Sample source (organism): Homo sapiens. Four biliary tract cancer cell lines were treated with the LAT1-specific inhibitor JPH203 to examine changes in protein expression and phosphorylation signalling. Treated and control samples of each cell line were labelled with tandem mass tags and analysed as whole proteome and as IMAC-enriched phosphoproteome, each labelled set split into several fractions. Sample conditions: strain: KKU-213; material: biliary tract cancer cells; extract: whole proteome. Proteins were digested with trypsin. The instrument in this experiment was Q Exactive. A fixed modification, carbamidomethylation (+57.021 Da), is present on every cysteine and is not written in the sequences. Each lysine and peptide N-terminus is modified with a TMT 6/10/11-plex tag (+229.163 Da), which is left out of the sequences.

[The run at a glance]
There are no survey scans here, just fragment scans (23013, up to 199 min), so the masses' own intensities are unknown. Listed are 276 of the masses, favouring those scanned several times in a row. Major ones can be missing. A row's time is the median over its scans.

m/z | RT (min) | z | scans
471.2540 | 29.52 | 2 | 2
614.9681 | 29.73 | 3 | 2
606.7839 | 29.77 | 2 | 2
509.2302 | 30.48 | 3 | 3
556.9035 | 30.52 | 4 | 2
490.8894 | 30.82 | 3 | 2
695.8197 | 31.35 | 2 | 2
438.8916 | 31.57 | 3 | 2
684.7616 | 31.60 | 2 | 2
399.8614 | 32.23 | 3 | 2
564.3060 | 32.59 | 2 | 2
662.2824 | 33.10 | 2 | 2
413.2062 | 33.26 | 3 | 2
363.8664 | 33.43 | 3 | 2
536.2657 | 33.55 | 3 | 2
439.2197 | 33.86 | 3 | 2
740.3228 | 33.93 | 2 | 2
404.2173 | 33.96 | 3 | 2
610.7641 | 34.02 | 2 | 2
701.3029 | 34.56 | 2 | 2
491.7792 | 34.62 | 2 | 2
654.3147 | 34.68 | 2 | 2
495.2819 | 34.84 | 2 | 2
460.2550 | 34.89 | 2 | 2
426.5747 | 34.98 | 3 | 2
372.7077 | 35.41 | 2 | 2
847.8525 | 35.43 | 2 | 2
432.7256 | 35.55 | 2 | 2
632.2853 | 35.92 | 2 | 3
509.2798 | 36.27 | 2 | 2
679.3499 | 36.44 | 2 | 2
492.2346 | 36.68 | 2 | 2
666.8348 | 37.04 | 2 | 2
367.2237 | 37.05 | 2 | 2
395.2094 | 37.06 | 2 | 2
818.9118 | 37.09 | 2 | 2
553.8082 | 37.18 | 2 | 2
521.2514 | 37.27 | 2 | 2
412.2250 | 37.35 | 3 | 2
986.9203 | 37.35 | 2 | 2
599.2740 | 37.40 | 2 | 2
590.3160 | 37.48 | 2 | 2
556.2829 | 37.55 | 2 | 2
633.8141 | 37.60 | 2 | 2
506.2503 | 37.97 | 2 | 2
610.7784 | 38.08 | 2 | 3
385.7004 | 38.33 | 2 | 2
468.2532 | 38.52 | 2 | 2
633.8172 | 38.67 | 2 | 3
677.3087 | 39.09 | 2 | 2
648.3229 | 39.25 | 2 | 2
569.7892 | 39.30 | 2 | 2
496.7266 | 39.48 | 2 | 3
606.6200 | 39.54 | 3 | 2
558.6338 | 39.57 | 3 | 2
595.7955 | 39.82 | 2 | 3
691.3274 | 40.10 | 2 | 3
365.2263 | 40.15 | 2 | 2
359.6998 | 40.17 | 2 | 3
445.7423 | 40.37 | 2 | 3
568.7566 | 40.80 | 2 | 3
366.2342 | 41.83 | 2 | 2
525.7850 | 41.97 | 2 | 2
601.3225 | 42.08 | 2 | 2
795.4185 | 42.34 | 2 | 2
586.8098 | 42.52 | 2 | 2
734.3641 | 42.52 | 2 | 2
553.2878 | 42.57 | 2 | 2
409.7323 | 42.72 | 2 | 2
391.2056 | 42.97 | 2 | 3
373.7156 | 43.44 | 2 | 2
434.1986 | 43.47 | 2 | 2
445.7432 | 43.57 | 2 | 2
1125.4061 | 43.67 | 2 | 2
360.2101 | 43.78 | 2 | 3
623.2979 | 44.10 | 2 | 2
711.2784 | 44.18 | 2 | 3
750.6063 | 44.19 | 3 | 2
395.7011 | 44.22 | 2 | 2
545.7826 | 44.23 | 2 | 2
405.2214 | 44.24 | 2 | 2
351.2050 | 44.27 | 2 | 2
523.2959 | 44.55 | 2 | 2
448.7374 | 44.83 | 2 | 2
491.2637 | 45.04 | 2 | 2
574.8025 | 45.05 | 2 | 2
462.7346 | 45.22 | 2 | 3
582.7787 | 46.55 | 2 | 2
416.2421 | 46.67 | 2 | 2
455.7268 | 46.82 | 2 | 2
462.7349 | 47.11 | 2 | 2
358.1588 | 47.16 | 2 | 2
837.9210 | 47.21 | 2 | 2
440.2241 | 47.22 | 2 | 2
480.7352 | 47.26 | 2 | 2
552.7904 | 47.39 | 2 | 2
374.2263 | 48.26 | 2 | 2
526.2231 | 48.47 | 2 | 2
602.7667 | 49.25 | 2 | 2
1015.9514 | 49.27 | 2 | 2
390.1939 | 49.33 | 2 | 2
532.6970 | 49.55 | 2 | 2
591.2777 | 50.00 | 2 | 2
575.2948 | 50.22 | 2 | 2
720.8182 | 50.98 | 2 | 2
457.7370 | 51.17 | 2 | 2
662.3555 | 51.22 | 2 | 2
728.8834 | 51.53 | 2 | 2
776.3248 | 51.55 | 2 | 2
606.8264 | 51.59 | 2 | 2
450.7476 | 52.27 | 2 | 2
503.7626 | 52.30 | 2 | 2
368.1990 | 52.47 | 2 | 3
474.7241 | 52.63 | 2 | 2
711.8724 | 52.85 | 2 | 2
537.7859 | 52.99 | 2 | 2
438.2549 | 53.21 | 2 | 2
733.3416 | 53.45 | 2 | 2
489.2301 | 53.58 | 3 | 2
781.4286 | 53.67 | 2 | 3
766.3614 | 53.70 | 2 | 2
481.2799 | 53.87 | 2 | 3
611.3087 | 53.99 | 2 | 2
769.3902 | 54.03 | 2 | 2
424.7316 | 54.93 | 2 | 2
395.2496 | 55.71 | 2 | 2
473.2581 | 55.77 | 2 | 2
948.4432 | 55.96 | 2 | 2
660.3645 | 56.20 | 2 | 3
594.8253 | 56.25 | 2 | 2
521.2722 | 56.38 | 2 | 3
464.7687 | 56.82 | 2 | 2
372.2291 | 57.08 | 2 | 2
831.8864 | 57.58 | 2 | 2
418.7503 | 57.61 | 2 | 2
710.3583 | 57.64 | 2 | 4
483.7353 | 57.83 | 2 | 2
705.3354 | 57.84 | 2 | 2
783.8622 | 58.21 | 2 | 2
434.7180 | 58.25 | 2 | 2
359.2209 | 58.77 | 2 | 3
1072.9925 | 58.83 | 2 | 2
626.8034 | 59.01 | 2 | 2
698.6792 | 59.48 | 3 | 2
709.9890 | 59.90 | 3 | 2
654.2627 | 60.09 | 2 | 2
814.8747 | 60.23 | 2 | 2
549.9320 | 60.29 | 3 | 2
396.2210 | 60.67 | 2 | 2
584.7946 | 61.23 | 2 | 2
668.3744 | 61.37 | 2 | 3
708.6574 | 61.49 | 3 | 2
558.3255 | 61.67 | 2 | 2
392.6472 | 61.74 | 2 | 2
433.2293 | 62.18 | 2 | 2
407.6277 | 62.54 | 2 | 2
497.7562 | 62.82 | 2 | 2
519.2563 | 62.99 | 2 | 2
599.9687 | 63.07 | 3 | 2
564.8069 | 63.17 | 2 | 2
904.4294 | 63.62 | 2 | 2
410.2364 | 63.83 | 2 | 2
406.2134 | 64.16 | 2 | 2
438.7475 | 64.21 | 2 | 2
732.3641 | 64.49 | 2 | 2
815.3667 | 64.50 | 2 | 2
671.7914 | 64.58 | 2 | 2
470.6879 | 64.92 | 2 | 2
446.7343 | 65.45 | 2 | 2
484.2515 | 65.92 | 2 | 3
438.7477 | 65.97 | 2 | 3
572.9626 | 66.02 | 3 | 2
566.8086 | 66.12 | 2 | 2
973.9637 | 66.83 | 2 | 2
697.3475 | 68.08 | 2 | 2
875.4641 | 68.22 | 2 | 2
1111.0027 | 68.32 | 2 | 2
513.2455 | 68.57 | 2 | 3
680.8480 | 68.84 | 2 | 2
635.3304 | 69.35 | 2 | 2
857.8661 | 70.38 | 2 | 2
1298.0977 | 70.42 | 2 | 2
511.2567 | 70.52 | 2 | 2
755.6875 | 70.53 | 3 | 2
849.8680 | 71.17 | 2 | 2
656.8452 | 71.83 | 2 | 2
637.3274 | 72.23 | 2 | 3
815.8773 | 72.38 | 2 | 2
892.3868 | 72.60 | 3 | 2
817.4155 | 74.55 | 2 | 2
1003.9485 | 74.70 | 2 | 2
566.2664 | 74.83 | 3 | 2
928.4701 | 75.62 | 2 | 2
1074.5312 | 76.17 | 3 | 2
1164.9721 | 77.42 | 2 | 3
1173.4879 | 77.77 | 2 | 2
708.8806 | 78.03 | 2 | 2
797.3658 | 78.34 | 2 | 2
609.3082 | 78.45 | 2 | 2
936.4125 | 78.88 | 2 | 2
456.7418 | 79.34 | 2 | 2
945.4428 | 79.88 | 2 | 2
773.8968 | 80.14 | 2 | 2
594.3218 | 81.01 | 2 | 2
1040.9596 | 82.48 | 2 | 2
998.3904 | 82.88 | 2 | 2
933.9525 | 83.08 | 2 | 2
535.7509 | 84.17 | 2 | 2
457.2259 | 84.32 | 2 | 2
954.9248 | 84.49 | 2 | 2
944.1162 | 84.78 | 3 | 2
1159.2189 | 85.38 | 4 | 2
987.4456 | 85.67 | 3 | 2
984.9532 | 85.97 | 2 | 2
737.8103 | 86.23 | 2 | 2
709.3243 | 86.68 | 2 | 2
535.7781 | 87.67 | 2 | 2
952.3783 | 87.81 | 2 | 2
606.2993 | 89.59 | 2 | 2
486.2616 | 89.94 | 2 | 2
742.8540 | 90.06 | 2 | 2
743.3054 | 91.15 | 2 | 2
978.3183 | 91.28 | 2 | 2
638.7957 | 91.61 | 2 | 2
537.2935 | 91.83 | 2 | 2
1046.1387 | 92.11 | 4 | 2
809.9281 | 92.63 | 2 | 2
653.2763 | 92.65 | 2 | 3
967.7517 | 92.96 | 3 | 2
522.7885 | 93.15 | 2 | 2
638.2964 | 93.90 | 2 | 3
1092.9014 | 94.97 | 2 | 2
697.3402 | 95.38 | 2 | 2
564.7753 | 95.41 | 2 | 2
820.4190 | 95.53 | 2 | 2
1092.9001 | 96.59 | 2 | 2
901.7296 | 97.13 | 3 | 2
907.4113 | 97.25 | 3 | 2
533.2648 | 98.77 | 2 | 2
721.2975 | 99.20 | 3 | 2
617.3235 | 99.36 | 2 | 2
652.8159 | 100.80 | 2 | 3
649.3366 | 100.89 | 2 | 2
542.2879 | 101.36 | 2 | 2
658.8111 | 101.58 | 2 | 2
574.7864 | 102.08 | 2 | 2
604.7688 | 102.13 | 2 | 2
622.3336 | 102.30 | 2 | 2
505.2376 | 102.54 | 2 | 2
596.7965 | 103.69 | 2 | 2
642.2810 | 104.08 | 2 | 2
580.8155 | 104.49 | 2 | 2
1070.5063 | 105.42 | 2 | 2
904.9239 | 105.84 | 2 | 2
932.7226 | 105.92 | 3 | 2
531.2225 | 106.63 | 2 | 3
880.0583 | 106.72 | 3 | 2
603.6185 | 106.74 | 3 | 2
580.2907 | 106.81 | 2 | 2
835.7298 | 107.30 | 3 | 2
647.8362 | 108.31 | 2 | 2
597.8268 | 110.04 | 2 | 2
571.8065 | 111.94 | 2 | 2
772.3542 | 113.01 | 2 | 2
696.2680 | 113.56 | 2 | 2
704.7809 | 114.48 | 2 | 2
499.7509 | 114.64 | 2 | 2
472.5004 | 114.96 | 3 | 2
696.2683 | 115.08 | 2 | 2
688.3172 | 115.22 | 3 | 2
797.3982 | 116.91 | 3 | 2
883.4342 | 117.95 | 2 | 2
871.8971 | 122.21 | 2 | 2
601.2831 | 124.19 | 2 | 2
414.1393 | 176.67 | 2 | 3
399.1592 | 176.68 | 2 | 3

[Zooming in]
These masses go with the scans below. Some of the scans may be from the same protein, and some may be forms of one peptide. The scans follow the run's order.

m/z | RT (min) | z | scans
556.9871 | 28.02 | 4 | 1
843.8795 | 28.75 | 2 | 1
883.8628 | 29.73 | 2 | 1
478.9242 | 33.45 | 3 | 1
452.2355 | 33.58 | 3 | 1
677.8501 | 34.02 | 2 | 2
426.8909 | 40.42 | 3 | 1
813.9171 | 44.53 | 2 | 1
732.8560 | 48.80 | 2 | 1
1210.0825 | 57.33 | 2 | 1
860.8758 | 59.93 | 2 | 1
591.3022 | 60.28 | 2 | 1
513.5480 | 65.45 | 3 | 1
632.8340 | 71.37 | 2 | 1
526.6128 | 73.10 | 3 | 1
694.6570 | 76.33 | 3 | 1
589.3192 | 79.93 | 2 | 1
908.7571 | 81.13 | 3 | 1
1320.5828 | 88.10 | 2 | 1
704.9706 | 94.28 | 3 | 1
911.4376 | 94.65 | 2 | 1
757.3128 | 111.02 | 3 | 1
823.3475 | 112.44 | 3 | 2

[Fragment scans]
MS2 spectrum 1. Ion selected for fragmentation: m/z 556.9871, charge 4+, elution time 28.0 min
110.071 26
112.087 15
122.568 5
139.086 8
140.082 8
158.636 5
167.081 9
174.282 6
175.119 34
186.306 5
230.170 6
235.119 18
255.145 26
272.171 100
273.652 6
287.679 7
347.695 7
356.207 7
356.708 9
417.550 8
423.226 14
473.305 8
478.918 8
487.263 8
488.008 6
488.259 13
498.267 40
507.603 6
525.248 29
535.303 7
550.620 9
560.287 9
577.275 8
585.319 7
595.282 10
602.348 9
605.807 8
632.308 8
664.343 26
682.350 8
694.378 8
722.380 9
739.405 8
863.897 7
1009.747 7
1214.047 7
Call: SREHPHS(ph)RS(ph)PS(ph)PEPR
Conf.: high
Source protein: Tight junction protein 2 (TJP2, Q9UDY2)
Peak labels:
110.071 26 imm H
112.087 15 imm R-NH3
122.568 5 none
139.086 8 none
140.082 8 none
158.636 5 none
167.081 9 none
174.282 6 none
175.119 34 y1+
186.306 5 none
230.170 6 tag ion
235.119 18 HP internal
255.145 26 y2-NH3+
272.171 100 y2+
273.652 6 none
287.679 7 none
347.695 7 none
356.207 7 none
356.708 9 none
417.550 8 none
423.226 14 none
473.305 8 b2+
478.918 8 none
487.263 8 b6++
488.008 6 none
488.259 13 none
498.267 40 y4+
507.603 6 none
525.248 29 none
535.303 7 none
550.620 9 none
560.287 9 none
577.275 8 none
585.319 7 b3-NH3+
595.282 10 none
602.348 9 b3+
605.807 8 none
632.308 8 none
664.343 26 y6-H3PO4+
682.350 8 none
694.378 8 none
722.380 9 b4-NH3+
739.405 8 b4+
863.897 7 none
1009.747 7 none
1214.047 7 none

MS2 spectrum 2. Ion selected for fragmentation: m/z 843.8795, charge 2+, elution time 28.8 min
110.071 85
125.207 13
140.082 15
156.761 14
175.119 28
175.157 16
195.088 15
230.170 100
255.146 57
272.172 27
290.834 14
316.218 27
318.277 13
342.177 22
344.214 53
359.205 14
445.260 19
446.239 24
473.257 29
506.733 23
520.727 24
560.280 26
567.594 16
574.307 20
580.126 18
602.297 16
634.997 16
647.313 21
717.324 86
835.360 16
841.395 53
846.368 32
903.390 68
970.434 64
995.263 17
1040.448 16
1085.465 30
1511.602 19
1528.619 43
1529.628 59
Call: NEEDEGHSNSSPR
Conf.: very high
Source protein: Heterogeneous nuclear ribonucleoprotein D0 (HNRNPD, Q14103)
Peak labels:
110.071 85 imm H
125.207 13 none
140.082 15 none
156.761 14 none
175.119 28 y1+
175.157 16 none
195.088 15 GH internal
230.170 100 tag ion
255.146 57 y2-NH3+
272.172 27 y2+
290.834 14 none
316.218 27 a1+
318.277 13 none
342.177 22 y3-NH3+
344.214 53 b1+
359.205 14 y3+
445.260 19 a2+
446.239 24 y4+
473.257 29 b2+
506.733 23 none
520.727 24 b7++
560.280 26 y5+
567.594 16 none
574.307 20 a3+
580.126 18 none
602.297 16 b3+
634.997 16 none
647.313 21 y6+
717.324 86 b4+
835.360 16 p-NH3++
841.395 53 y8+
846.368 32 b5+
903.390 68 b6+
970.434 64 y9+
995.263 17 none
1040.448 16 b7+
1085.465 30 y10+
1511.602 19 none
1528.619 43 none
1529.628 59 none

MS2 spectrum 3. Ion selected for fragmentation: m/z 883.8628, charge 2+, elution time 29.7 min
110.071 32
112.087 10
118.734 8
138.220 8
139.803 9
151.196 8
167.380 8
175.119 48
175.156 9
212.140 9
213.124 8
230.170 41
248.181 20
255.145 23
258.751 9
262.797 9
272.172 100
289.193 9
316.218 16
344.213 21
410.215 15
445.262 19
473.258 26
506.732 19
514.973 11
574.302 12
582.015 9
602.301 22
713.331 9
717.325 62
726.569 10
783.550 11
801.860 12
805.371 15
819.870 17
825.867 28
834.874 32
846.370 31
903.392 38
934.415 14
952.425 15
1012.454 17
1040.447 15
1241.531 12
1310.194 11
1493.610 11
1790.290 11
Against scan 2, the neutral mass is about 79.97 Da heavier. The peaks in common include that scan's b2+, b3+, b4+, b5+, b6+, b7+, y1+ and y2+.
Call: NEEDEGHSNSS(ph)PR
Conf.: high
Source protein: Heterogeneous nuclear ribonucleoprotein D0 (HNRNPD, Q14103)
Peak labels:
110.071 32 imm H
112.087 10 imm R-NH3
118.734 8 none
138.220 8 none
139.803 9 none
151.196 8 none
167.380 8 none
175.119 48 y1+
175.156 9 none
212.140 9 none
213.124 8 none
230.170 41 tag ion
248.181 20 none
255.145 23 y2-NH3+
258.751 9 none
262.797 9 none
272.172 100 y2+
289.193 9 none
316.218 16 a1+
344.213 21 b1+
410.215 15 none
445.262 19 a2+
473.258 26 b2+
506.732 19 none
514.973 11 none
574.302 12 a3+
582.015 9 none
602.301 22 b3+
713.331 9 none
717.325 62 b4+
726.569 10 none
783.550 11 none
801.860 12 none
805.371 15 none
819.870 17 none
825.867 28 none
834.874 32 p-H3PO4++
846.370 31 b5+
903.392 38 b6+
934.415 14 none
952.425 15 y9-H3PO4+
1012.454 17 a7+
1040.447 15 b7+
1241.531 12 b9+
1310.194 11 none
1493.610 11 none
1790.290 11 none

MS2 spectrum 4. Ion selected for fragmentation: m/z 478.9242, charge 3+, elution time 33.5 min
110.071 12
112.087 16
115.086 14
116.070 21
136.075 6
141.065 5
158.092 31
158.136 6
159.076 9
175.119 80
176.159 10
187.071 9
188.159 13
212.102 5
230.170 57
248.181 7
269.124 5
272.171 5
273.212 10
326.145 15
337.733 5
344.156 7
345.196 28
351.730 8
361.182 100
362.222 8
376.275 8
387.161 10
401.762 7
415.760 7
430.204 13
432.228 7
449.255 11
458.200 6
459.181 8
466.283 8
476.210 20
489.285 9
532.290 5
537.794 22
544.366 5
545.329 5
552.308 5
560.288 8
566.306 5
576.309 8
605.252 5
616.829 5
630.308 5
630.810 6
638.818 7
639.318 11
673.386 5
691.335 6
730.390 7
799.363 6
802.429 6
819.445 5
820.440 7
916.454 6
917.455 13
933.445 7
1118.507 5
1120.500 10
Call: DKQEN(deam)GER
Conf.: very high
Source protein: Lysine-specific demethylase 9 (RSBN1, Q5VWQ0)
Peak labels:
110.071 12 none
112.087 16 imm R-NH3
115.086 14 none
116.070 21 none
136.075 6 none
141.065 5 none
158.092 31 y1-NH3+
158.136 6 none
159.076 9 GE-CO internal
175.119 80 y1+
176.159 10 none
187.071 9 GE internal
188.159 13 none
212.102 5 none
230.170 57 tag ion
248.181 7 none
269.124 5 none
272.171 5 none
273.212 10 none
326.145 15 none
337.733 5 none
344.156 7 y3-NH3+
345.196 28 b1+
351.730 8 b2++
361.182 100 y3+
362.222 8 none
376.275 8 none
387.161 10 none
401.762 7 none
415.760 7 b3++
430.204 13 none
432.228 7 none
449.255 11 none
458.200 6 y4-H2O+
459.181 8 y4-NH3+
466.283 8 none
476.210 20 y4+
489.285 9 none
532.290 5 none
537.794 22 b5++
544.366 5 none
545.329 5 none
552.308 5 none
560.288 8 none
566.306 5 b6++
576.309 8 none
605.252 5 y5+
616.829 5 none
630.308 5 none
630.810 6 none
638.818 7 none
639.318 11 none
673.386 5 none
691.335 6 none
730.390 7 KQEN(deam) internal
799.363 6 none
802.429 6 none
819.445 5 none
820.440 7 none
916.454 6 none
917.455 13 none
933.445 7 none
1118.507 5 none
1120.500 10 none

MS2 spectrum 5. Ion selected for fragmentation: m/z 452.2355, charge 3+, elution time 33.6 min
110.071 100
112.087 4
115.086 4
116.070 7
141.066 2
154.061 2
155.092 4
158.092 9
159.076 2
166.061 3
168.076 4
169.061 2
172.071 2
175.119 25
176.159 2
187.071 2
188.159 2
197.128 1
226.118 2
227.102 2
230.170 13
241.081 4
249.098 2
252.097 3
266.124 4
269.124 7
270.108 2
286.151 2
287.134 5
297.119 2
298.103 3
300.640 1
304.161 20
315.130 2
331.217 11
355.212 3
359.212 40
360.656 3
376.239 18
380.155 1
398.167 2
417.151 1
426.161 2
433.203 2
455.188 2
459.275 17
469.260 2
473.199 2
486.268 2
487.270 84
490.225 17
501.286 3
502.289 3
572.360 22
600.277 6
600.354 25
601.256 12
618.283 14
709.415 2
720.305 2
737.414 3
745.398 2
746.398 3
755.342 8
Call: EQIHQGEER
Conf.: very high
Source protein: Structural maintenance of chromosomes protein 6 (SMC6, Q96SB8)
Peak labels:
110.071 100 imm H
112.087 4 imm R-NH3
115.086 4 none
116.070 7 none
141.066 2 none
154.061 2 none
155.092 4 none
158.092 9 y1-NH3+
159.076 2 GE-CO internal
166.061 3 none
168.076 4 none
169.061 2 GE-H2O internal
172.071 2 none
175.119 25 y1+
176.159 2 none
187.071 2 GE internal
188.159 2 none
197.128 1 none
226.118 2 none
227.102 2 none
230.170 13 tag ion
241.081 4 none
249.098 2 none
252.097 3 none
266.124 4 HQ internal
269.124 7 none
270.108 2 none
286.151 2 y2-H2O+
287.134 5 y2-NH3+
297.119 2 QGE-H2O internal
298.103 3 none
300.640 1 y5-H2O++
304.161 20 y2+
315.130 2 QGE internal
331.217 11 a1+
355.212 3 none
359.212 40 b1+
360.656 3 none
376.239 18 none
380.155 1 none
398.167 2 none
417.151 1 none
426.161 2 none
433.203 2 y3+
455.188 2 none
459.275 17 a2+
469.260 2 b2-H2O+
473.199 2 y4-NH3+
486.268 2 none
487.270 84 b2+
490.225 17 y4+
501.286 3 none
502.289 3 none
572.360 22 a3+
600.277 6 y5-H2O+
600.354 25 b3+
601.256 12 y5-NH3+
618.283 14 y5+
709.415 2 a4+
720.305 2 none
737.414 3 b4+
745.398 2 none
746.398 3 none
755.342 8 y6+

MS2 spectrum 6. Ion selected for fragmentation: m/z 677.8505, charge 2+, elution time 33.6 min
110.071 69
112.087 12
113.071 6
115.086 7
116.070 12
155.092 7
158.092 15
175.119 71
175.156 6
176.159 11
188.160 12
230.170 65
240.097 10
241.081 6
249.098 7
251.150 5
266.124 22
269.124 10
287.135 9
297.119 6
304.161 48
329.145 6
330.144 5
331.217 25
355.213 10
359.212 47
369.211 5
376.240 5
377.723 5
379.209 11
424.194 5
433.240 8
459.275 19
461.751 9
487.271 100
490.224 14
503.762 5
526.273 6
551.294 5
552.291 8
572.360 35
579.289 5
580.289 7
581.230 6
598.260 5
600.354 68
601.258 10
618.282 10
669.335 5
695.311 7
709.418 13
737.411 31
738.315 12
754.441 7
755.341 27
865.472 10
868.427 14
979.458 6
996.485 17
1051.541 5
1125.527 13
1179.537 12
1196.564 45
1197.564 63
The same neutral mass as scan 5, in a different charge state and at about the same time. The peaks in common include that scan's b2+, b3+, b4+, y1+, y2+, y4+, y5+ and y6+.
Call: EQIHQGEER
Conf.: very high
Source protein: Structural maintenance of chromosomes protein 6 (SMC6, Q96SB8)
Peak labels:
110.071 69 imm H
112.087 12 imm R-NH3
113.071 6 none
115.086 7 none
116.070 12 none
155.092 7 none
158.092 15 y1-NH3+
175.119 71 y1+
175.156 6 none
176.159 11 none
188.160 12 none
230.170 65 tag ion
240.097 10 none
241.081 6 none
249.098 7 none
251.150 5 IH internal
266.124 22 HQ internal
269.124 10 none
287.135 9 y2-NH3+
297.119 6 none
304.161 48 y2+
329.145 6 none
330.144 5 none
331.217 25 a1+
355.213 10 none
359.212 47 b1+
369.211 5 b4++
376.240 5 none
377.723 5 none
379.209 11 QIH internal
424.194 5 none
433.240 8 b5++
459.275 19 a2+
461.751 9 b6++
487.271 100 b2+
490.224 14 y4+
503.762 5 none
526.273 6 b7++
551.294 5 none
552.291 8 none
572.360 35 a3+
579.289 5 none
580.289 7 none
581.230 6 none
598.260 5 none
600.354 68 b3+
601.258 10 y5-NH3+
618.282 10 y5+
669.335 5 p-NH3++
695.311 7 none
709.418 13 a4+
737.411 31 b4+
738.315 12 y6-NH3+
754.441 7 none
755.341 27 y6+
865.472 10 b5+
868.427 14 y7+
979.458 6 y8-NH3+
996.485 17 y8+
1051.541 5 b7+
1125.527 13 none
1179.537 12 none
1196.564 45 none
1197.564 63 none

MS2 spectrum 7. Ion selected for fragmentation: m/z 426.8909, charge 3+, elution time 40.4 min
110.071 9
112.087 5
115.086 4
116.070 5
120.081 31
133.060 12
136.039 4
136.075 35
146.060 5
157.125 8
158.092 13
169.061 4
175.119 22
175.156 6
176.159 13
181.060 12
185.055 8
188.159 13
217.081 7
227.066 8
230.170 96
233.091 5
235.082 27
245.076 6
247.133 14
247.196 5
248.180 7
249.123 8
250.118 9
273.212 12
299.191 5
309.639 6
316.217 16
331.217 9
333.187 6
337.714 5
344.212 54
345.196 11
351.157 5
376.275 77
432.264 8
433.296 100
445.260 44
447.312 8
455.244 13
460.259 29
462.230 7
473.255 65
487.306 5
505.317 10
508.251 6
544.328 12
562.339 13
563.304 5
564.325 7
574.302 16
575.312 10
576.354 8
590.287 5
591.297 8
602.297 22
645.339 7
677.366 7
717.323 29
Call: NEEDEGK
Conf.: very high
Source protein: a variant or close relative of Heterogeneous nuclear ribonucleoprotein D0 (HNRNPD, Q14103)
Peak labels:
110.071 9 none
112.087 5 none
115.086 4 none
116.070 5 none
120.081 31 none
133.060 12 none
136.039 4 none
136.075 35 none
146.060 5 none
157.125 8 none
158.092 13 none
169.061 4 none
175.119 22 none
175.156 6 none
176.159 13 none
181.060 12 none
185.055 8 none
188.159 13 none
217.081 7 ED-CO internal
227.066 8 ED-H2O internal
230.170 96 tag ion
233.091 5 none
235.082 27 none
245.076 6 ED internal
247.133 14 none
247.196 5 none
248.180 7 none
249.123 8 none
250.118 9 none
273.212 12 none
299.191 5 none
309.639 6 none
316.217 16 a1+
331.217 9 none
333.187 6 none
337.714 5 none
344.212 54 b1+
345.196 11 none
351.157 5 none
376.275 77 y1+
432.264 8 none
433.296 100 y2+
445.260 44 a2+
447.312 8 none
455.244 13 b2-H2O+
460.259 29 none
462.230 7 none
473.255 65 b2+
487.306 5 none
505.317 10 none
508.251 6 none
544.328 12 y3-H2O+
562.339 13 y3+
563.304 5 none
564.325 7 none
574.302 16 a3+
575.312 10 none
576.354 8 none
590.287 5 none
591.297 8 none
602.297 22 b3+
645.339 7 none
677.366 7 y4+
717.323 29 b4+

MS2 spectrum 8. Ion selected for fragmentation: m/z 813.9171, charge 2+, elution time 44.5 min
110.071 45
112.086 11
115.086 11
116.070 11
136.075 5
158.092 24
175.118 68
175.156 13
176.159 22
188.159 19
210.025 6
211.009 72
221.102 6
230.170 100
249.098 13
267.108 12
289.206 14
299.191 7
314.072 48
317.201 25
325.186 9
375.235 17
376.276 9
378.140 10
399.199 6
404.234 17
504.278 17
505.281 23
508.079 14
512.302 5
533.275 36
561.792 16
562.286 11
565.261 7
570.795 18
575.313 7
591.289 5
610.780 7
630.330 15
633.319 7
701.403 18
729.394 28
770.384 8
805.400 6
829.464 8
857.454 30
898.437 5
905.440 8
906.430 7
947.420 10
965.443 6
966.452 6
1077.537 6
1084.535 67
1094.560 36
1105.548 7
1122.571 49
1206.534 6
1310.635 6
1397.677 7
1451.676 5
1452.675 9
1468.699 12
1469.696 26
Call: SSEPVQHEESIR
Conf.: very high
Source protein: Tight junction protein 2 (TJP2, Q9UDY2)
Peak labels:
110.071 45 imm H
112.086 11 imm R-NH3
115.086 11 none
116.070 11 none
136.075 5 none
158.092 24 y1-NH3+
175.118 68 y1+
175.156 13 none
176.159 22 none
188.159 19 none
210.025 6 none
211.009 72 none
221.102 6 none
230.170 100 tag ion
249.098 13 none
267.108 12 none
289.206 14 a1+
299.191 7 none
314.072 48 none
317.201 25 b1+
325.186 9 PVQ internal
375.235 17 y3+
376.276 9 none
378.140 10 none
399.199 6 none
404.234 17 b2+
504.278 17 y4+
505.281 23 a3+
508.079 14 none
512.302 5 none
533.275 36 b3+
561.792 16 none
562.286 11 b8++
565.261 7 none
570.795 18 none
575.313 7 none
591.289 5 PVQHE internal
610.780 7 none
630.330 15 b4+
633.319 7 y5+
701.403 18 a5+
729.394 28 b5+
770.384 8 y6+
805.400 6 p-NH3++
829.464 8 a6+
857.454 30 b6+
898.437 5 y7+
905.440 8 none
906.430 7 none
947.420 10 none
965.443 6 none
966.452 6 none
1077.537 6 y9-NH3+
1084.535 67 none
1094.560 36 y9+
1105.548 7 b8-H2O+
1122.571 49 none
1206.534 6 none
1310.635 6 y11+
1397.677 7 none
1451.676 5 none
1452.675 9 none
1468.699 12 none
1469.696 26 none

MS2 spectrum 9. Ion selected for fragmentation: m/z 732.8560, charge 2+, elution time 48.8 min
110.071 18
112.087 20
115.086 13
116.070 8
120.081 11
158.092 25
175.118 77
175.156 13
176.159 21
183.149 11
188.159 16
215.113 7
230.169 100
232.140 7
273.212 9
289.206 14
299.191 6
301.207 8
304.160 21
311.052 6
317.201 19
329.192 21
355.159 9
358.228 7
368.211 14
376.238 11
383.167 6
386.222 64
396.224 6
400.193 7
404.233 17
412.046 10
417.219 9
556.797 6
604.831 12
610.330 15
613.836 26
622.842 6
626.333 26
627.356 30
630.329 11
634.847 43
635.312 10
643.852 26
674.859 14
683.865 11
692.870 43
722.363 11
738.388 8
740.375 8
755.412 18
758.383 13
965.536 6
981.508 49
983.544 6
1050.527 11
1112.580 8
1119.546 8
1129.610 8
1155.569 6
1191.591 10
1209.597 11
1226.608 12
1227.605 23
Call: SS(ph)PEQPIGQGR
Conf.: very high
Source protein: Integrator complex subunit 1 (INTS1, Q8N201)
Peak labels:
110.071 18 none
112.087 20 imm R-NH3
115.086 13 none
116.070 8 none
120.081 11 none
158.092 25 y1-NH3+
175.118 77 y1+
175.156 13 none
176.159 21 none
183.149 11 none
188.159 16 none
215.113 7 y2-NH3+
230.169 100 tag ion
232.140 7 y2+
273.212 9 none
289.206 14 a1+
299.191 6 none
301.207 8 none
304.160 21 none
311.052 6 none
317.201 19 b1+
329.192 21 none
355.159 9 PEQ internal
358.228 7 none
368.211 14 none
376.238 11 none
383.167 6 none
386.222 64 b2-H3PO4+
396.224 6 QPIG internal
400.193 7 y4-NH3+
404.233 17 none
412.046 10 none
417.219 9 y4+
556.797 6 none
604.831 12 none
610.330 15 y6-NH3+
613.836 26 none
622.842 6 none
626.333 26 none
627.356 30 y6+
630.329 11 none
634.847 43 none
635.312 10 none
643.852 26 none
674.859 14 none
683.865 11 p-H3PO4++
692.870 43 none
722.363 11 none
738.388 8 y7-NH3+
740.375 8 b5-H3PO4+
755.412 18 y7+
758.383 13 none
965.536 6 none
981.508 49 y9+
983.544 6 none
1050.527 11 y10-H3PO4+
1112.580 8 none
1119.546 8 none
1129.610 8 none
1155.569 6 none
1191.591 10 none
1209.597 11 none
1226.608 12 none
1227.605 23 none

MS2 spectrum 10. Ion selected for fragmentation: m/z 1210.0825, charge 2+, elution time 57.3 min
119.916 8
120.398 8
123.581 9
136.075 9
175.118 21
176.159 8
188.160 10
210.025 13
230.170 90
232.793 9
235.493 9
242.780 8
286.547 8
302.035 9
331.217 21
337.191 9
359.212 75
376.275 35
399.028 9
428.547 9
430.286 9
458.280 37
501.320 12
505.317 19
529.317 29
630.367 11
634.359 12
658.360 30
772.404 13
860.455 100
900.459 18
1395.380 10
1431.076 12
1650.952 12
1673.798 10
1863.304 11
Call: EVAENQQNQSSDPEEEK
Conf.: very high
Source protein: Band 4.1-like protein 2 (EPB41L2, O43491)
Peak labels:
119.916 8 none
120.398 8 none
123.581 9 none
136.075 9 none
175.118 21 none
176.159 8 none
188.160 10 none
210.025 13 none
230.170 90 tag ion
232.793 9 none
235.493 9 none
242.780 8 none
286.547 8 none
302.035 9 none
331.217 21 a1+
337.191 9 none
359.212 75 b1+
376.275 35 y1+
399.028 9 none
428.547 9 none
430.286 9 a2+
458.280 37 b2+
501.320 12 a3+
505.317 19 y2+
529.317 29 b3+
630.367 11 a4+
634.359 12 y3+
658.360 30 b4+
772.404 13 b5+
860.455 100 y5+
900.459 18 b6+
1395.380 10 none
1431.076 12 none
1650.952 12 none
1673.798 10 none
1863.304 11 none

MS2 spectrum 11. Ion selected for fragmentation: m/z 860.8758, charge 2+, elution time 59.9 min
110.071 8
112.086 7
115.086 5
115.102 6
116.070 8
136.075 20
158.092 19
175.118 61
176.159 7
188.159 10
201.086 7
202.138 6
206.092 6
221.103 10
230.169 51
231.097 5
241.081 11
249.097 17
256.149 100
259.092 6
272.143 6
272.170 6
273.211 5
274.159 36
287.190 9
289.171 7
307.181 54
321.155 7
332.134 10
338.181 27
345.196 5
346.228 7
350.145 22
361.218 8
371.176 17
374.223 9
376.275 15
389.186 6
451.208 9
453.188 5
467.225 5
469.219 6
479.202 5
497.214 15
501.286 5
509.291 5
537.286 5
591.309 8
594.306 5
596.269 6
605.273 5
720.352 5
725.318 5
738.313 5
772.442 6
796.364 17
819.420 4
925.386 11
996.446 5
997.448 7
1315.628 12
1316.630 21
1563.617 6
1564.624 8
Call: GSYGSDAEEEEYR
Conf.: very high
Source protein: Tight junction protein 2 (TJP2, Q9UDY2)
Peak labels:
110.071 8 none
112.086 7 imm R-NH3
115.086 5 none
115.102 6 none
116.070 8 none
136.075 20 imm Y
158.092 19 y1-NH3+
175.118 61 y1+
176.159 7 none
188.159 10 none
201.086 7 none
202.138 6 none
206.092 6 none
221.103 10 none
230.169 51 tag ion
231.097 5 none
241.081 11 none
249.097 17 none
256.149 100 none
259.092 6 none
272.143 6 none
272.170 6 none
273.211 5 none
274.159 36 none
287.190 9 b1+
289.171 7 none
307.181 54 none
321.155 7 y2-NH3+
332.134 10 none
338.181 27 y2+
345.196 5 none
346.228 7 a2+
350.145 22 none
361.218 8 none
371.176 17 none
374.223 9 b2+
376.275 15 none
389.186 6 none
451.208 9 none
453.188 5 none
467.225 5 y3+
469.219 6 none
479.202 5 none
497.214 15 none
501.286 5 none
509.291 5 a3+
537.286 5 b3+
591.309 8 none
594.306 5 b4+
596.269 6 y4+
605.273 5 none
720.352 5 none
725.318 5 none
738.313 5 none
772.442 6 none
796.364 17 b6+
819.420 4 none
925.386 11 y7+
996.446 5 b8+
997.448 7 none
1315.628 12 none
1316.630 21 none
1563.617 6 none
1564.624 8 none

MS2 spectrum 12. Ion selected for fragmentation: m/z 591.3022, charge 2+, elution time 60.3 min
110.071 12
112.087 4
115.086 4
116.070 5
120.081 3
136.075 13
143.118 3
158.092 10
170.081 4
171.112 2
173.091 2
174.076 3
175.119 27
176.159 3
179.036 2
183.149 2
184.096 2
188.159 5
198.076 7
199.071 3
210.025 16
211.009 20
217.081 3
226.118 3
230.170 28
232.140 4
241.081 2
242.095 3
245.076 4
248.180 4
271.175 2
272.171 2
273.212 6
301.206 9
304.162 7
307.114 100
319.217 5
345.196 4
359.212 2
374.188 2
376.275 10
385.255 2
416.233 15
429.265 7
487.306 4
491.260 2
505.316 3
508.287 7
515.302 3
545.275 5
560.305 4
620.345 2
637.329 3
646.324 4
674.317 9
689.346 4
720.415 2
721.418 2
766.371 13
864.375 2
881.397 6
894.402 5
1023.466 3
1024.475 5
Call: AN(deam)EEYGLR
Conf.: very high
Source protein: Tight junction protein 2 (TJP2, Q9UDY2)
Peak labels:
110.071 12 none
112.087 4 imm R-NH3
115.086 4 none
116.070 5 none
120.081 3 none
136.075 13 imm Y
143.118 3 none
158.092 10 y1-NH3+
170.081 4 none
171.112 2 none
173.091 2 none
174.076 3 none
175.119 27 y1+
176.159 3 none
179.036 2 none
183.149 2 none
184.096 2 none
188.159 5 none
198.076 7 none
199.071 3 none
210.025 16 none
211.009 20 none
217.081 3 none
226.118 3 none
230.170 28 tag ion
232.140 4 none
241.081 2 none
242.095 3 none
245.076 4 none
248.180 4 none
271.175 2 y2-NH3+
272.171 2 none
273.212 6 a1+
301.206 9 b1+
304.162 7 none
307.114 100 none
319.217 5 none
345.196 4 none
359.212 2 none
374.188 2 none
376.275 10 none
385.255 2 none
416.233 15 b2+
429.265 7 none
487.306 4 none
491.260 2 y4-NH3+
505.316 3 none
508.287 7 y4+
515.302 3 none
545.275 5 b3+
560.305 4 none
620.345 2 none
637.329 3 y5+
646.324 4 a4+
674.317 9 b4+
689.346 4 none
720.415 2 none
721.418 2 none
766.371 13 y6+
864.375 2 y7-NH3+
881.397 6 y7+
894.402 5 b6+
1023.466 3 none
1024.475 5 none

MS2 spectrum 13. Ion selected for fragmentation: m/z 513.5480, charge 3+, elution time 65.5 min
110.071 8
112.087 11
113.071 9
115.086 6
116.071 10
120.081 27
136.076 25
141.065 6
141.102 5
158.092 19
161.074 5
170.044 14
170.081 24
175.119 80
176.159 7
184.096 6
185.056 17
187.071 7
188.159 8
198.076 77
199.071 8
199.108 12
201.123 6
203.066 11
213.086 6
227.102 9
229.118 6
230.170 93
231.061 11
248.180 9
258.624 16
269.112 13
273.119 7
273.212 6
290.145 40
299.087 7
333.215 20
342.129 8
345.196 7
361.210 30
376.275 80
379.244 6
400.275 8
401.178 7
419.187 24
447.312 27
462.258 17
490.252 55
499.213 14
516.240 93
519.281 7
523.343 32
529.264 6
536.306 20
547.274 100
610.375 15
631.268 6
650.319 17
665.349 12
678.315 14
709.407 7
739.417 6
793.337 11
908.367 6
Call: MEGMDDDPEDR
Conf.: very high
Source protein: Tight junction protein 2 (TJP2, Q9UDY2)
Peak labels:
110.071 8 none
112.087 11 imm R-NH3
113.071 9 none
115.086 6 none
116.071 10 none
120.081 27 none
136.076 25 none
141.065 6 none
141.102 5 none
158.092 19 y1-NH3+
161.074 5 none
170.044 14 none
170.081 24 none
175.119 80 y1+
176.159 7 none
184.096 6 none
185.056 17 none
187.071 7 EG internal
188.159 8 none
198.076 77 none
199.071 8 none
199.108 12 PE-CO internal
201.123 6 none
203.066 11 DD-CO internal
213.086 6 DP internal
227.102 9 PE internal
229.118 6 none
230.170 93 tag ion
231.061 11 DD internal
248.180 9 none
258.624 16 y4++
269.112 13 none
273.119 7 y2-NH3+
273.212 6 none
290.145 40 y2+
299.087 7 none
333.215 20 a1+
342.129 8 DPE internal
345.196 7 none
361.210 30 b1+
376.275 80 none
379.244 6 none
400.275 8 none
401.178 7 y3-H2O+
419.187 24 y3+
447.312 27 none
462.258 17 a2+
490.252 55 b2+
499.213 14 y4-NH3+
516.240 93 y4+
519.281 7 a3+
523.343 32 none
529.264 6 b3-H2O+
536.306 20 none
547.274 100 b3+
610.375 15 none
631.268 6 y5+
650.319 17 a4+
665.349 12 none
678.315 14 b4+
709.407 7 none
739.417 6 none
793.337 11 b5+
908.367 6 b6+

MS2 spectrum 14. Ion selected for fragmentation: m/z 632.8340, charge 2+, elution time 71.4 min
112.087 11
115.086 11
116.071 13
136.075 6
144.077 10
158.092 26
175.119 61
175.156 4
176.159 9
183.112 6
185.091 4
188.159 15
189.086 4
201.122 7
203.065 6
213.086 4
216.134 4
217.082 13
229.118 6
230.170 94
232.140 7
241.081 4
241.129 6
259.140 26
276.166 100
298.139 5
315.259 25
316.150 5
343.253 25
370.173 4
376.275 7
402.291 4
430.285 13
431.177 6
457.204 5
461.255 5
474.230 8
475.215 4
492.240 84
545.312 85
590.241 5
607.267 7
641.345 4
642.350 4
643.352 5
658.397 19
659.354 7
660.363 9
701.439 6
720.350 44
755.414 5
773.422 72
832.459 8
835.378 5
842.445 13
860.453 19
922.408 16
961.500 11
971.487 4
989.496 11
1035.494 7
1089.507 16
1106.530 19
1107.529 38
Call: LSDLDSETR
Conf.: very high
Source protein: Nuclear migration protein nudC (NUDC, Q9Y266)
Peak labels:
112.087 11 imm R-NH3
115.086 11 none
116.071 13 none
136.075 6 none
144.077 10 none
158.092 26 y1-NH3+
175.119 61 y1+
175.156 4 none
176.159 9 none
183.112 6 none
185.091 4 none
188.159 15 none
189.086 4 SE-CO internal
201.122 7 DL-CO internal
203.065 6 SD internal
213.086 4 none
216.134 4 none
217.082 13 SE internal
229.118 6 DL internal
230.170 94 tag ion
232.140 7 none
241.081 4 none
241.129 6 none
259.140 26 y2-NH3+
276.166 100 y2+
298.139 5 SDL-H2O internal
315.259 25 a1+
316.150 5 SDL internal
343.253 25 b1+
370.173 4 none
376.275 7 none
402.291 4 a2+
430.285 13 b2+
431.177 6 SDLD internal
457.204 5 none
461.255 5 none
474.230 8 y4-H2O+
475.215 4 y4-NH3+
492.240 84 y4+
545.312 85 b3+
590.241 5 y5-NH3+
607.267 7 y5+
641.345 4 none
642.350 4 none
643.352 5 none
658.397 19 b4+
659.354 7 none
660.363 9 none
701.439 6 none
720.350 44 y6+
755.414 5 b5-H2O+
773.422 72 b5+
832.459 8 a6+
835.378 5 y7+
842.445 13 b6-H2O+
860.453 19 b6+
922.408 16 y8+
961.500 11 a7+
971.487 4 b7-H2O+
989.496 11 b7+
1035.494 7 none
1089.507 16 none
1106.530 19 none
1107.529 38 none

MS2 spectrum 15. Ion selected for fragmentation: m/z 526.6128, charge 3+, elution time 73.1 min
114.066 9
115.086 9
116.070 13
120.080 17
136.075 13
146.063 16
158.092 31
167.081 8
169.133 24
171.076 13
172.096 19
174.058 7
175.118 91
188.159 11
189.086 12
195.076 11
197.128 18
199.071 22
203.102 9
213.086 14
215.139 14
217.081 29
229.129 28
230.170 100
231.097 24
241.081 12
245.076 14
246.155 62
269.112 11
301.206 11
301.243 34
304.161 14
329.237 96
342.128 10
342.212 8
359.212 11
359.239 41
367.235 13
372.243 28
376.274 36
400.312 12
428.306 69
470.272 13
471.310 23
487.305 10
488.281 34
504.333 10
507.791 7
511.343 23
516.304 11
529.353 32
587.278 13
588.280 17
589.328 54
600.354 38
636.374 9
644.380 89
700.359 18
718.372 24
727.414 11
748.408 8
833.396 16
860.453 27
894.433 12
Call: VVTDTDETELAR
Conf.: very high
Source protein: Eukaryotic translation initiation factor 2 subunit 1 (EIF2S1, P05198)
Peak labels:
114.066 9 none
115.086 9 none
116.070 13 none
120.080 17 none
136.075 13 none
146.063 16 none
158.092 31 y1-NH3+
167.081 8 none
169.133 24 none
171.076 13 none
172.096 19 none
174.058 7 none
175.118 91 y1+
188.159 11 none
189.086 12 TD-CO internal
195.076 11 none
197.128 18 none
199.071 22 TD-H2O internal
203.102 9 ET-CO internal
213.086 14 ET-H2O internal
215.139 14 none
217.081 29 TD internal
229.129 28 y2-NH3+
230.170 100 tag ion
231.097 24 ET internal
241.081 12 none
245.076 14 DE internal
246.155 62 y2+
269.112 11 none
301.206 11 none
301.243 34 a1+
304.161 14 none
329.237 96 b1+
342.128 10 none
342.212 8 y3-NH3+
359.212 11 none
359.239 41 y3+
367.235 13 none
372.243 28 none
376.274 36 none
400.312 12 a2+
428.306 69 b2+
470.272 13 y4-H2O+
471.310 23 none
487.305 10 none
488.281 34 y4+
504.333 10 none
507.791 7 none
511.343 23 b3-H2O+
516.304 11 none
529.353 32 b3+
587.278 13 none
588.280 17 none
589.328 54 y5+
600.354 38 none
636.374 9 none
644.380 89 b4+
700.359 18 y6-H2O+
718.372 24 y6+
727.414 11 b5-H2O+
748.408 8 none
833.396 16 y7+
860.453 27 b6+
894.433 12 none

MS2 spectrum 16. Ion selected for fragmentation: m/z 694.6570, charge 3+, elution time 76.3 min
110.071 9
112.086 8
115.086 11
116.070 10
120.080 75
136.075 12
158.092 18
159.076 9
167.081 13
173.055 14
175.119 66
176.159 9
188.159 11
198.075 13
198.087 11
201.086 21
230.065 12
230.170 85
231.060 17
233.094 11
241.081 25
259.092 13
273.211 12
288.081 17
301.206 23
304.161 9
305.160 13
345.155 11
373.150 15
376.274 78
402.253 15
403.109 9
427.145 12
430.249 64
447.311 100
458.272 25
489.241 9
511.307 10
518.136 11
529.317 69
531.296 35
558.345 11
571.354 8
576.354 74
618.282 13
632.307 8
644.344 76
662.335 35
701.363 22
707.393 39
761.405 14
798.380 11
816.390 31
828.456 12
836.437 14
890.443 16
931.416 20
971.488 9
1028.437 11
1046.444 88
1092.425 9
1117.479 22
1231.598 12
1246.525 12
Call: AEVDGDDDAEEMEAK
Conf.: very high
Source protein: Eukaryotic translation initiation factor 2 subunit 1 (EIF2S1, P05198)
Peak labels:
110.071 9 none
112.086 8 none
115.086 11 none
116.070 10 none
120.080 75 none
136.075 12 none
158.092 18 none
159.076 9 none
167.081 13 none
173.055 14 DG internal
175.119 66 none
176.159 9 none
188.159 11 none
198.075 13 none
198.087 11 none
201.086 21 AE internal
230.065 12 none
230.170 85 tag ion
231.060 17 DD internal
233.094 11 none
241.081 25 EE-H2O internal
259.092 13 EE internal
273.211 12 a1+
288.081 17 DGD internal
301.206 23 b1+
304.161 9 none
305.160 13 none
345.155 11 none
373.150 15 none
376.274 78 y1+
402.253 15 a2+
403.109 9 DGDD internal
427.145 12 none
430.249 64 b2+
447.311 100 y2+
458.272 25 none
489.241 9 none
511.307 10 b3-H2O+
518.136 11 none
529.317 69 b3+
531.296 35 none
558.345 11 y3-H2O+
571.354 8 none
576.354 74 y3+
618.282 13 none
632.307 8 none
644.344 76 b4+
662.335 35 none
701.363 22 b5+
707.393 39 y4+
761.405 14 none
798.380 11 b6-H2O+
816.390 31 b6+
828.456 12 none
836.437 14 y5+
890.443 16 none
931.416 20 b7+
971.488 9 none
1028.437 11 b8-H2O+
1046.444 88 b8+
1092.425 9 none
1117.479 22 b9+
1231.598 12 none
1246.525 12 b10+

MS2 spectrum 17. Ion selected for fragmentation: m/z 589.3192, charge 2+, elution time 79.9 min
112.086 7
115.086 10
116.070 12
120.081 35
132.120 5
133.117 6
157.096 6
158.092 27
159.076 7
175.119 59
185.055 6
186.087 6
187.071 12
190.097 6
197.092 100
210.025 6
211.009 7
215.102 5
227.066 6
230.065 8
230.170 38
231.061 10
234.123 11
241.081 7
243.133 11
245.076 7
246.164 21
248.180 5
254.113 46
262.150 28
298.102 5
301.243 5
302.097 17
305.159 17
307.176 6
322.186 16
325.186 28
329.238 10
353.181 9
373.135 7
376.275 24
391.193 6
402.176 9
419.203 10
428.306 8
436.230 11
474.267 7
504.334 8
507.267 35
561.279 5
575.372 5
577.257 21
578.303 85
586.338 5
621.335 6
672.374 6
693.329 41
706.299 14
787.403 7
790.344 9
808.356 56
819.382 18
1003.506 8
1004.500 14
Call: unassigned

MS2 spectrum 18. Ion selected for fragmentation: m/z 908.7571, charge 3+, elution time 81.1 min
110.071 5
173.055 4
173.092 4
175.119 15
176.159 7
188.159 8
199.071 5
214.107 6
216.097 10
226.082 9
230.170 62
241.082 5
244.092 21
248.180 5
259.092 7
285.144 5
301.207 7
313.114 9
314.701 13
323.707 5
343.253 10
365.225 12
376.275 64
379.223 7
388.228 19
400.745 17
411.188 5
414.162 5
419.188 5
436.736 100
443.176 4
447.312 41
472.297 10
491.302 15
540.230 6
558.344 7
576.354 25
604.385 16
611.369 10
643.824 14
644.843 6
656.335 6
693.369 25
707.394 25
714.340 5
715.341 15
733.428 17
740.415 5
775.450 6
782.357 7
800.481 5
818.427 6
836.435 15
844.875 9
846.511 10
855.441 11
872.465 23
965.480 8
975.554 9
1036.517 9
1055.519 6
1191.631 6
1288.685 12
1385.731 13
Compared with scan 16, this peptide measures about 642.30 Da heavier. Shared peaks include scan 16's y1+, y2+, y3+, y4+ and y5+.
Call: LEREN(deam)AEVDGDDDAEEMEAK
Conf.: very high
Source protein: Eukaryotic translation initiation factor 2 subunit 1 (EIF2S1, P05198)
Peak labels:
110.071 5 none
173.055 4 DG internal
173.092 4 none
175.119 15 none
176.159 7 none
188.159 8 none
199.071 5 none
214.107 6 none
216.097 10 none
226.082 9 none
230.170 62 tag ion
241.082 5 EE-H2O internal
244.092 21 none
248.180 5 none
259.092 7 EE internal
285.144 5 none
301.207 7 none
313.114 9 none
314.701 13 b3++
323.707 5 none
343.253 10 b1+
365.225 12 none
376.275 64 y1+
379.223 7 b4++
388.228 19 none
400.745 17 none
411.188 5 none
414.162 5 none
419.188 5 none
436.736 100 b5++
443.176 4 none
447.312 41 y2+
472.297 10 b2+
491.302 15 none
540.230 6 none
558.344 7 y3-H2O+
576.354 25 y3+
604.385 16 none
611.369 10 b3-NH3+
643.824 14 b9++
644.843 6 none
656.335 6 none
693.369 25 none
707.394 25 y4+
714.340 5 none
715.341 15 none
733.428 17 none
740.415 5 b4-NH3+
775.450 6 none
782.357 7 none
800.481 5 none
818.427 6 y5-H2O+
836.435 15 y5+
844.875 9 b13++
846.511 10 none
855.441 11 b5-NH3+
872.465 23 b5+
965.480 8 y6+
975.554 9 none
1036.517 9 y7+
1055.519 6 b7-NH3+
1191.631 6 none
1288.685 12 none
1385.731 13 none

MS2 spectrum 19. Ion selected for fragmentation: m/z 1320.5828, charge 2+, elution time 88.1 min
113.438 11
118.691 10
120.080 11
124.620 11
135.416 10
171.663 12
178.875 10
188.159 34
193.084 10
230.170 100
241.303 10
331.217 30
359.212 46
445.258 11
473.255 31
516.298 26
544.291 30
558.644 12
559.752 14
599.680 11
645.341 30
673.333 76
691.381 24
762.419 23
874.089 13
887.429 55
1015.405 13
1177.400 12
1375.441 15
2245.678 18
Call: ENAEVDGDDDAEEMEAKAED
Conf.: high
Source protein: Eukaryotic translation initiation factor 2 subunit 1 (EIF2S1, P05198)
Peak labels:
113.438 11 none
118.691 10 none
120.080 11 none
124.620 11 none
135.416 10 none
171.663 12 none
178.875 10 none
188.159 34 none
193.084 10 none
230.170 100 tag ion
241.303 10 none
331.217 30 a1+
359.212 46 b1+
445.258 11 a2+
473.255 31 b2+
516.298 26 a3+
544.291 30 b3+
558.644 12 none
559.752 14 none
599.680 11 none
645.341 30 a4+
673.333 76 b4+
691.381 24 y4+
762.419 23 y5+
874.089 13 none
887.429 55 b6+
1015.405 13 none
1177.400 12 none
1375.441 15 none
2245.678 18 none

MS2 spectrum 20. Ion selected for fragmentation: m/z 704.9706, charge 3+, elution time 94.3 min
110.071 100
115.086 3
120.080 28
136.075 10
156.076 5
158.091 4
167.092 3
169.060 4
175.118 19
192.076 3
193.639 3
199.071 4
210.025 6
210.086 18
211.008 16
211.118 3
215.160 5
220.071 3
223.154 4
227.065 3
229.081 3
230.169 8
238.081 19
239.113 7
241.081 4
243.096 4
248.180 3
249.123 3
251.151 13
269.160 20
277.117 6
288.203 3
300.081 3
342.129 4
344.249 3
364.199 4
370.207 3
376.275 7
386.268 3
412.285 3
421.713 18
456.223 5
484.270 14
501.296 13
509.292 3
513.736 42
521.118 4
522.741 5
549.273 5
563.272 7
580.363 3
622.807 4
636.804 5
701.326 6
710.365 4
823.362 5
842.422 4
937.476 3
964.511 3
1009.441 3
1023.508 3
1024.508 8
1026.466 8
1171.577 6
Call: RDPEDS(ph)DVFEEDTHL
Conf.: very high
Source protein: Podocalyxin-like protein 2 (PODXL2, Q9NZ53)
Peak labels:
110.071 100 imm H
115.086 3 none
120.080 28 imm F
136.075 10 none
156.076 5 none
158.091 4 none
167.092 3 none
169.060 4 none
175.118 19 none
192.076 3 none
193.639 3 b1++
199.071 4 none
210.025 6 none
210.086 18 none
211.008 16 none
211.118 3 TH-CO internal
215.160 5 none
220.071 3 none
223.154 4 none
227.065 3 none
229.081 3 none
230.169 8 tag ion
238.081 19 none
239.113 7 TH internal
241.081 4 none
243.096 4 none
248.180 3 none
249.123 3 FE-CO internal
251.151 13 b2++
269.160 20 y2+
277.117 6 FE internal
288.203 3 none
300.081 3 none
342.129 4 DPE internal
344.249 3 none
364.199 4 b4++
370.207 3 y3+
376.275 7 none
386.268 3 b1+
412.285 3 none
421.713 18 b5++
456.223 5 b6-H3PO4++
484.270 14 b2-NH3+
501.296 13 b2+
509.292 3 none
513.736 42 b7-H3PO4++
521.118 4 none
522.741 5 none
549.273 5 none
563.272 7 b8-H3PO4++
580.363 3 none
622.807 4 none
636.804 5 b9-H3PO4++
701.326 6 b10-H3PO4++
710.365 4 b4-NH3+
823.362 5 b12-H3PO4++
842.422 4 b5+
937.476 3 none
964.511 3 none
1009.441 3 none
1023.508 3 none
1024.508 8 none
1026.466 8 b7-H3PO4+
1171.577 6 none

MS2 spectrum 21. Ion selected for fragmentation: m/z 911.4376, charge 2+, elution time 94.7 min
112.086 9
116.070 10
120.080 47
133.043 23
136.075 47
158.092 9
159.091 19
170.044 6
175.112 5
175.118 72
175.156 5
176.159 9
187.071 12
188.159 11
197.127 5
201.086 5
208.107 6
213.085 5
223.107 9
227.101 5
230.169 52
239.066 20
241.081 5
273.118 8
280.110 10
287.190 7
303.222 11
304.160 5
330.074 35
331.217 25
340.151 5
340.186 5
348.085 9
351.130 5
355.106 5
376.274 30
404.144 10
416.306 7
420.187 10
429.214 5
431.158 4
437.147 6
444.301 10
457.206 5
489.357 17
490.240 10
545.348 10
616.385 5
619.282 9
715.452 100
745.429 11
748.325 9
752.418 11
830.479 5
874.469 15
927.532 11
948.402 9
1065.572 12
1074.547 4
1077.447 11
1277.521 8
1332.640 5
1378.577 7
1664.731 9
Call: TLTAEEAEEEWER
Conf.: very high
Source protein: General transcription factor IIF subunit 1 (GTF2F1, P35269)
Peak labels:
112.086 9 imm R-NH3
116.070 10 none
120.080 47 none
133.043 23 none
136.075 47 none
158.092 9 y1-NH3+
159.091 19 imm W
170.044 6 none
175.112 5 none
175.118 72 y1+
175.156 5 none
176.159 9 none
187.071 12 none
188.159 11 none
197.127 5 none
201.086 5 none
208.107 6 none
213.085 5 none
223.107 9 none
227.101 5 none
230.169 52 tag ion
239.066 20 none
241.081 5 none
273.118 8 none
280.110 10 none
287.190 7 none
303.222 11 a1+
304.160 5 y2+
330.074 35 none
331.217 25 b1+
340.151 5 none
340.186 5 none
348.085 9 none
351.130 5 none
355.106 5 none
376.274 30 none
404.144 10 none
416.306 7 a2+
420.187 10 none
429.214 5 none
431.158 4 none
437.147 6 none
444.301 10 b2+
457.206 5 none
489.357 17 none
490.240 10 y3+
545.348 10 b3+
616.385 5 b4+
619.282 9 y4+
715.452 100 none
745.429 11 b5+
748.325 9 y5+
752.418 11 none
830.479 5 none
874.469 15 b6+
927.532 11 none
948.402 9 y7+
1065.572 12 none
1074.547 4 b8+
1077.447 11 y8+
1277.521 8 y10+
1332.640 5 b10+
1378.577 7 y11+
1664.731 9 none

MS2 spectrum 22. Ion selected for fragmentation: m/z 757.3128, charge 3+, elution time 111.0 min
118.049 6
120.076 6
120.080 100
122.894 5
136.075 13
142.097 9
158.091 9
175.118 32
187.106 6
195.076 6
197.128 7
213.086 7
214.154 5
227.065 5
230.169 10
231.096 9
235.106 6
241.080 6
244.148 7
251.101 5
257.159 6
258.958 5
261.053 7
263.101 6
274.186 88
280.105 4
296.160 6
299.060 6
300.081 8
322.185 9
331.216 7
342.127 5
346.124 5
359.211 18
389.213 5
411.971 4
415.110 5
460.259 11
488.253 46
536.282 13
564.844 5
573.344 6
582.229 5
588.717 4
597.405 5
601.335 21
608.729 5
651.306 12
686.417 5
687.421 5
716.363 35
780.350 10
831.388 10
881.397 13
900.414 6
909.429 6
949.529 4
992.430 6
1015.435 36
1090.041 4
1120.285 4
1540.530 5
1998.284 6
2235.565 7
Call: EELDDS(ph)DFETEDFDVR
Conf.: very high
Source protein: Catenin alpha-1 (CTNNA1, P35221)
Peak labels:
118.049 6 none
120.076 6 none
120.080 100 imm F
122.894 5 none
136.075 13 none
142.097 9 none
158.091 9 y1-NH3+
175.118 32 y1+
187.106 6 none
195.076 6 none
197.128 7 none
213.086 7 ET-H2O internal
214.154 5 none
227.065 5 none
230.169 10 tag ion
231.096 9 ET internal
235.106 6 DF-CO internal
241.080 6 none
244.148 7 none
251.101 5 none
257.159 6 y2-NH3+
258.958 5 none
261.053 7 none
263.101 6 DF internal
274.186 88 y2+
280.105 4 none
296.160 6 none
299.060 6 none
300.081 8 none
322.185 9 none
331.216 7 a1+
342.127 5 none
346.124 5 TED internal
359.211 18 b1+
389.213 5 y3+
411.971 4 none
415.110 5 none
460.259 11 a2+
488.253 46 b2+
536.282 13 y4+
564.844 5 none
573.344 6 a3+
582.229 5 none
588.717 4 none
597.405 5 none
601.335 21 b3+
608.729 5 none
651.306 12 y5+
686.417 5 none
687.421 5 none
716.363 35 b4+
780.350 10 y6+
831.388 10 b5+
881.397 13 y7+
900.414 6 b6-H3PO4+
909.429 6 none
949.529 4 none
992.430 6 y8-H2O+
1015.435 36 b7-H3PO4+
1090.041 4 none
1120.285 4 none
1540.530 5 none
1998.284 6 none
2235.565 7 none

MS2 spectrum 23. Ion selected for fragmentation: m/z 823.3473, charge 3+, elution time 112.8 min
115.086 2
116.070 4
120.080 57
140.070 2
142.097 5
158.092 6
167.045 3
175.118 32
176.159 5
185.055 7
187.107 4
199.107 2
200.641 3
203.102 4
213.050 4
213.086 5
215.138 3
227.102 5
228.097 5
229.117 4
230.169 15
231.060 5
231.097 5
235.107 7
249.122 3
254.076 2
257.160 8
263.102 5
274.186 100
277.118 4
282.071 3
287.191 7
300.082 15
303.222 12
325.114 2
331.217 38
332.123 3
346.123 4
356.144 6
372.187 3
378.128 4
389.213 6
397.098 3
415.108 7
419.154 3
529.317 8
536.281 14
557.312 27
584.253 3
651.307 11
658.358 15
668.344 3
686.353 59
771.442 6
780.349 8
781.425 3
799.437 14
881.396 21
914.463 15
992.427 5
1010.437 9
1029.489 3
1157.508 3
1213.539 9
Compared with scan 22, this peptide measures about 198.10 Da heavier. Shared peaks include scan 22's y1+, y2+, y3+, y4+, y5+, y6+ and y7+. Shifted by that mass: that scan's b1+ to 557.312 (b3+ here), b2+ to 686.353 (b4+ here), b3+ to 799.437 (b5+ here), b4+ to 914.463 (b6+ here), b5+ to 1029.489 (b7+ here).
Call: TPEELDDS(ph)DFETEDFDVR
Conf.: very high
Source protein: Catenin alpha-1 (CTNNA1, P35221)
Peak labels:
115.086 2 none
116.070 4 none
120.080 57 imm F
140.070 2 none
142.097 5 none
158.092 6 y1-NH3+
167.045 3 none
175.118 32 y1+
176.159 5 none
185.055 7 none
187.107 4 none
199.107 2 PE-CO internal
200.641 3 none
203.102 4 ET-CO internal
213.050 4 none
213.086 5 ET-H2O internal
215.138 3 none
227.102 5 PE internal
228.097 5 none
229.117 4 LD internal
230.169 15 tag ion
231.060 5 DD internal
231.097 5 ET internal
235.107 7 DF-CO internal
249.122 3 FE-CO internal
254.076 2 none
257.160 8 y2-NH3+
263.102 5 DF internal
274.186 100 y2+
277.118 4 FE internal
282.071 3 none
287.191 7 none
300.082 15 none
303.222 12 a1+
325.114 2 none
331.217 38 b1+
332.123 3 none
346.123 4 TED internal
356.144 6 PEE internal
372.187 3 y3-NH3+
378.128 4 DFD internal
389.213 6 y3+
397.098 3 none
415.108 7 none
419.154 3 none
529.317 8 a3+
536.281 14 y4+
557.312 27 b3+
584.253 3 PEELD internal
651.307 11 y5+
658.358 15 a4+
668.344 3 b4-H2O+
686.353 59 b4+
771.442 6 a5+
780.349 8 y6+
781.425 3 b5-H2O+
799.437 14 b5+
881.396 21 y7+
914.463 15 b6+
992.427 5 y8-H2O+
1010.437 9 y8+
1029.489 3 b7+
1157.508 3 y9+
1213.539 9 b9-H3PO4+

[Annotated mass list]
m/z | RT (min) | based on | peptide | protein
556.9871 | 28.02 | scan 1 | SREHPHS(ph)RS(ph)PS(ph)PEPR | TJP2
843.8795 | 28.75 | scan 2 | NEEDEGHSNSSPR | HNRNPD
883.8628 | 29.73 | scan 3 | NEEDEGHSNSS(ph)PR | HNRNPD
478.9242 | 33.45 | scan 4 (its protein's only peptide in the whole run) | DKQEN(deam)GER | RSBN1 (rests on one peptide)
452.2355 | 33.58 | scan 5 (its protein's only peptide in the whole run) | EQIHQGEER | SMC6 (rests on one peptide)
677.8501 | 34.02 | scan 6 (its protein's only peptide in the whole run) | EQIHQGEER | SMC6 (rests on one peptide)
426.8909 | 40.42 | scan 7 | NEEDEGK | a variant or close relative of HNRNPD
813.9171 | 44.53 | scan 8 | SSEPVQHEESIR | TJP2
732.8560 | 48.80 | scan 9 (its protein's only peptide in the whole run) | SS(ph)PEQPIGQGR | INTS1 (rests on one peptide)
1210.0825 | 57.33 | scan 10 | EVAENQQNQSSDPEEEK | EPB41L2
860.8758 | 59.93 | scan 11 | GSYGSDAEEEEYR | TJP2
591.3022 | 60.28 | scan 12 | AN(deam)EEYGLR | TJP2
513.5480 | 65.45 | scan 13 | MEGMDDDPEDR | TJP2
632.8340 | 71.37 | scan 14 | LSDLDSETR | NUDC
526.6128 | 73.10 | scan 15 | VVTDTDETELAR | EIF2S1
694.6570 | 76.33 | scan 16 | AEVDGDDDAEEMEAK | EIF2S1
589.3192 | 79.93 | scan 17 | not assigned | -
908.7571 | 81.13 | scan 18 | LEREN(deam)AEVDGDDDAEEMEAK | EIF2S1
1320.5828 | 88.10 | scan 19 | ENAEVDGDDDAEEMEAKAED | EIF2S1
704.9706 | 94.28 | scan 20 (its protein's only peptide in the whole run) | RDPEDS(ph)DVFEEDTHL | PODXL2 (rests on one peptide)
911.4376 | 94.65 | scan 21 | TLTAEEAEEEWER | GTF2F1
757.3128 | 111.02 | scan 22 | EELDDS(ph)DFETEDFDVR | CTNNA1
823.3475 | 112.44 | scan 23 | TPEELDDS(ph)DFETEDFDVR | CTNNA1

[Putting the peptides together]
- Scans 1, 8, 11, 12 and 13: 5 peptides of Tight junction protein 2 (TJP2, Q9UDY2). These scans cover residues 286-300, 315-322, 890-900, 952-963 and 1155-1167 of its 1190 residues.
- Scans 2, 3 and 7: 2 peptides of Heterogeneous nuclear ribonucleoprotein D0 (HNRNPD, Q14103) or of its close relatives.
- Scans 15, 16, 18 and 19: 4 peptides of Eukaryotic translation initiation factor 2 subunit 1 (EIF2S1, P05198). These scans cover residues 277-288 and 293-315 of its 315 residues.
- Scans 22 and 23: 2 peptides of Catenin alpha-1 (CTNNA1, P35221). These scans cover residues 634-651 of its 906 residues.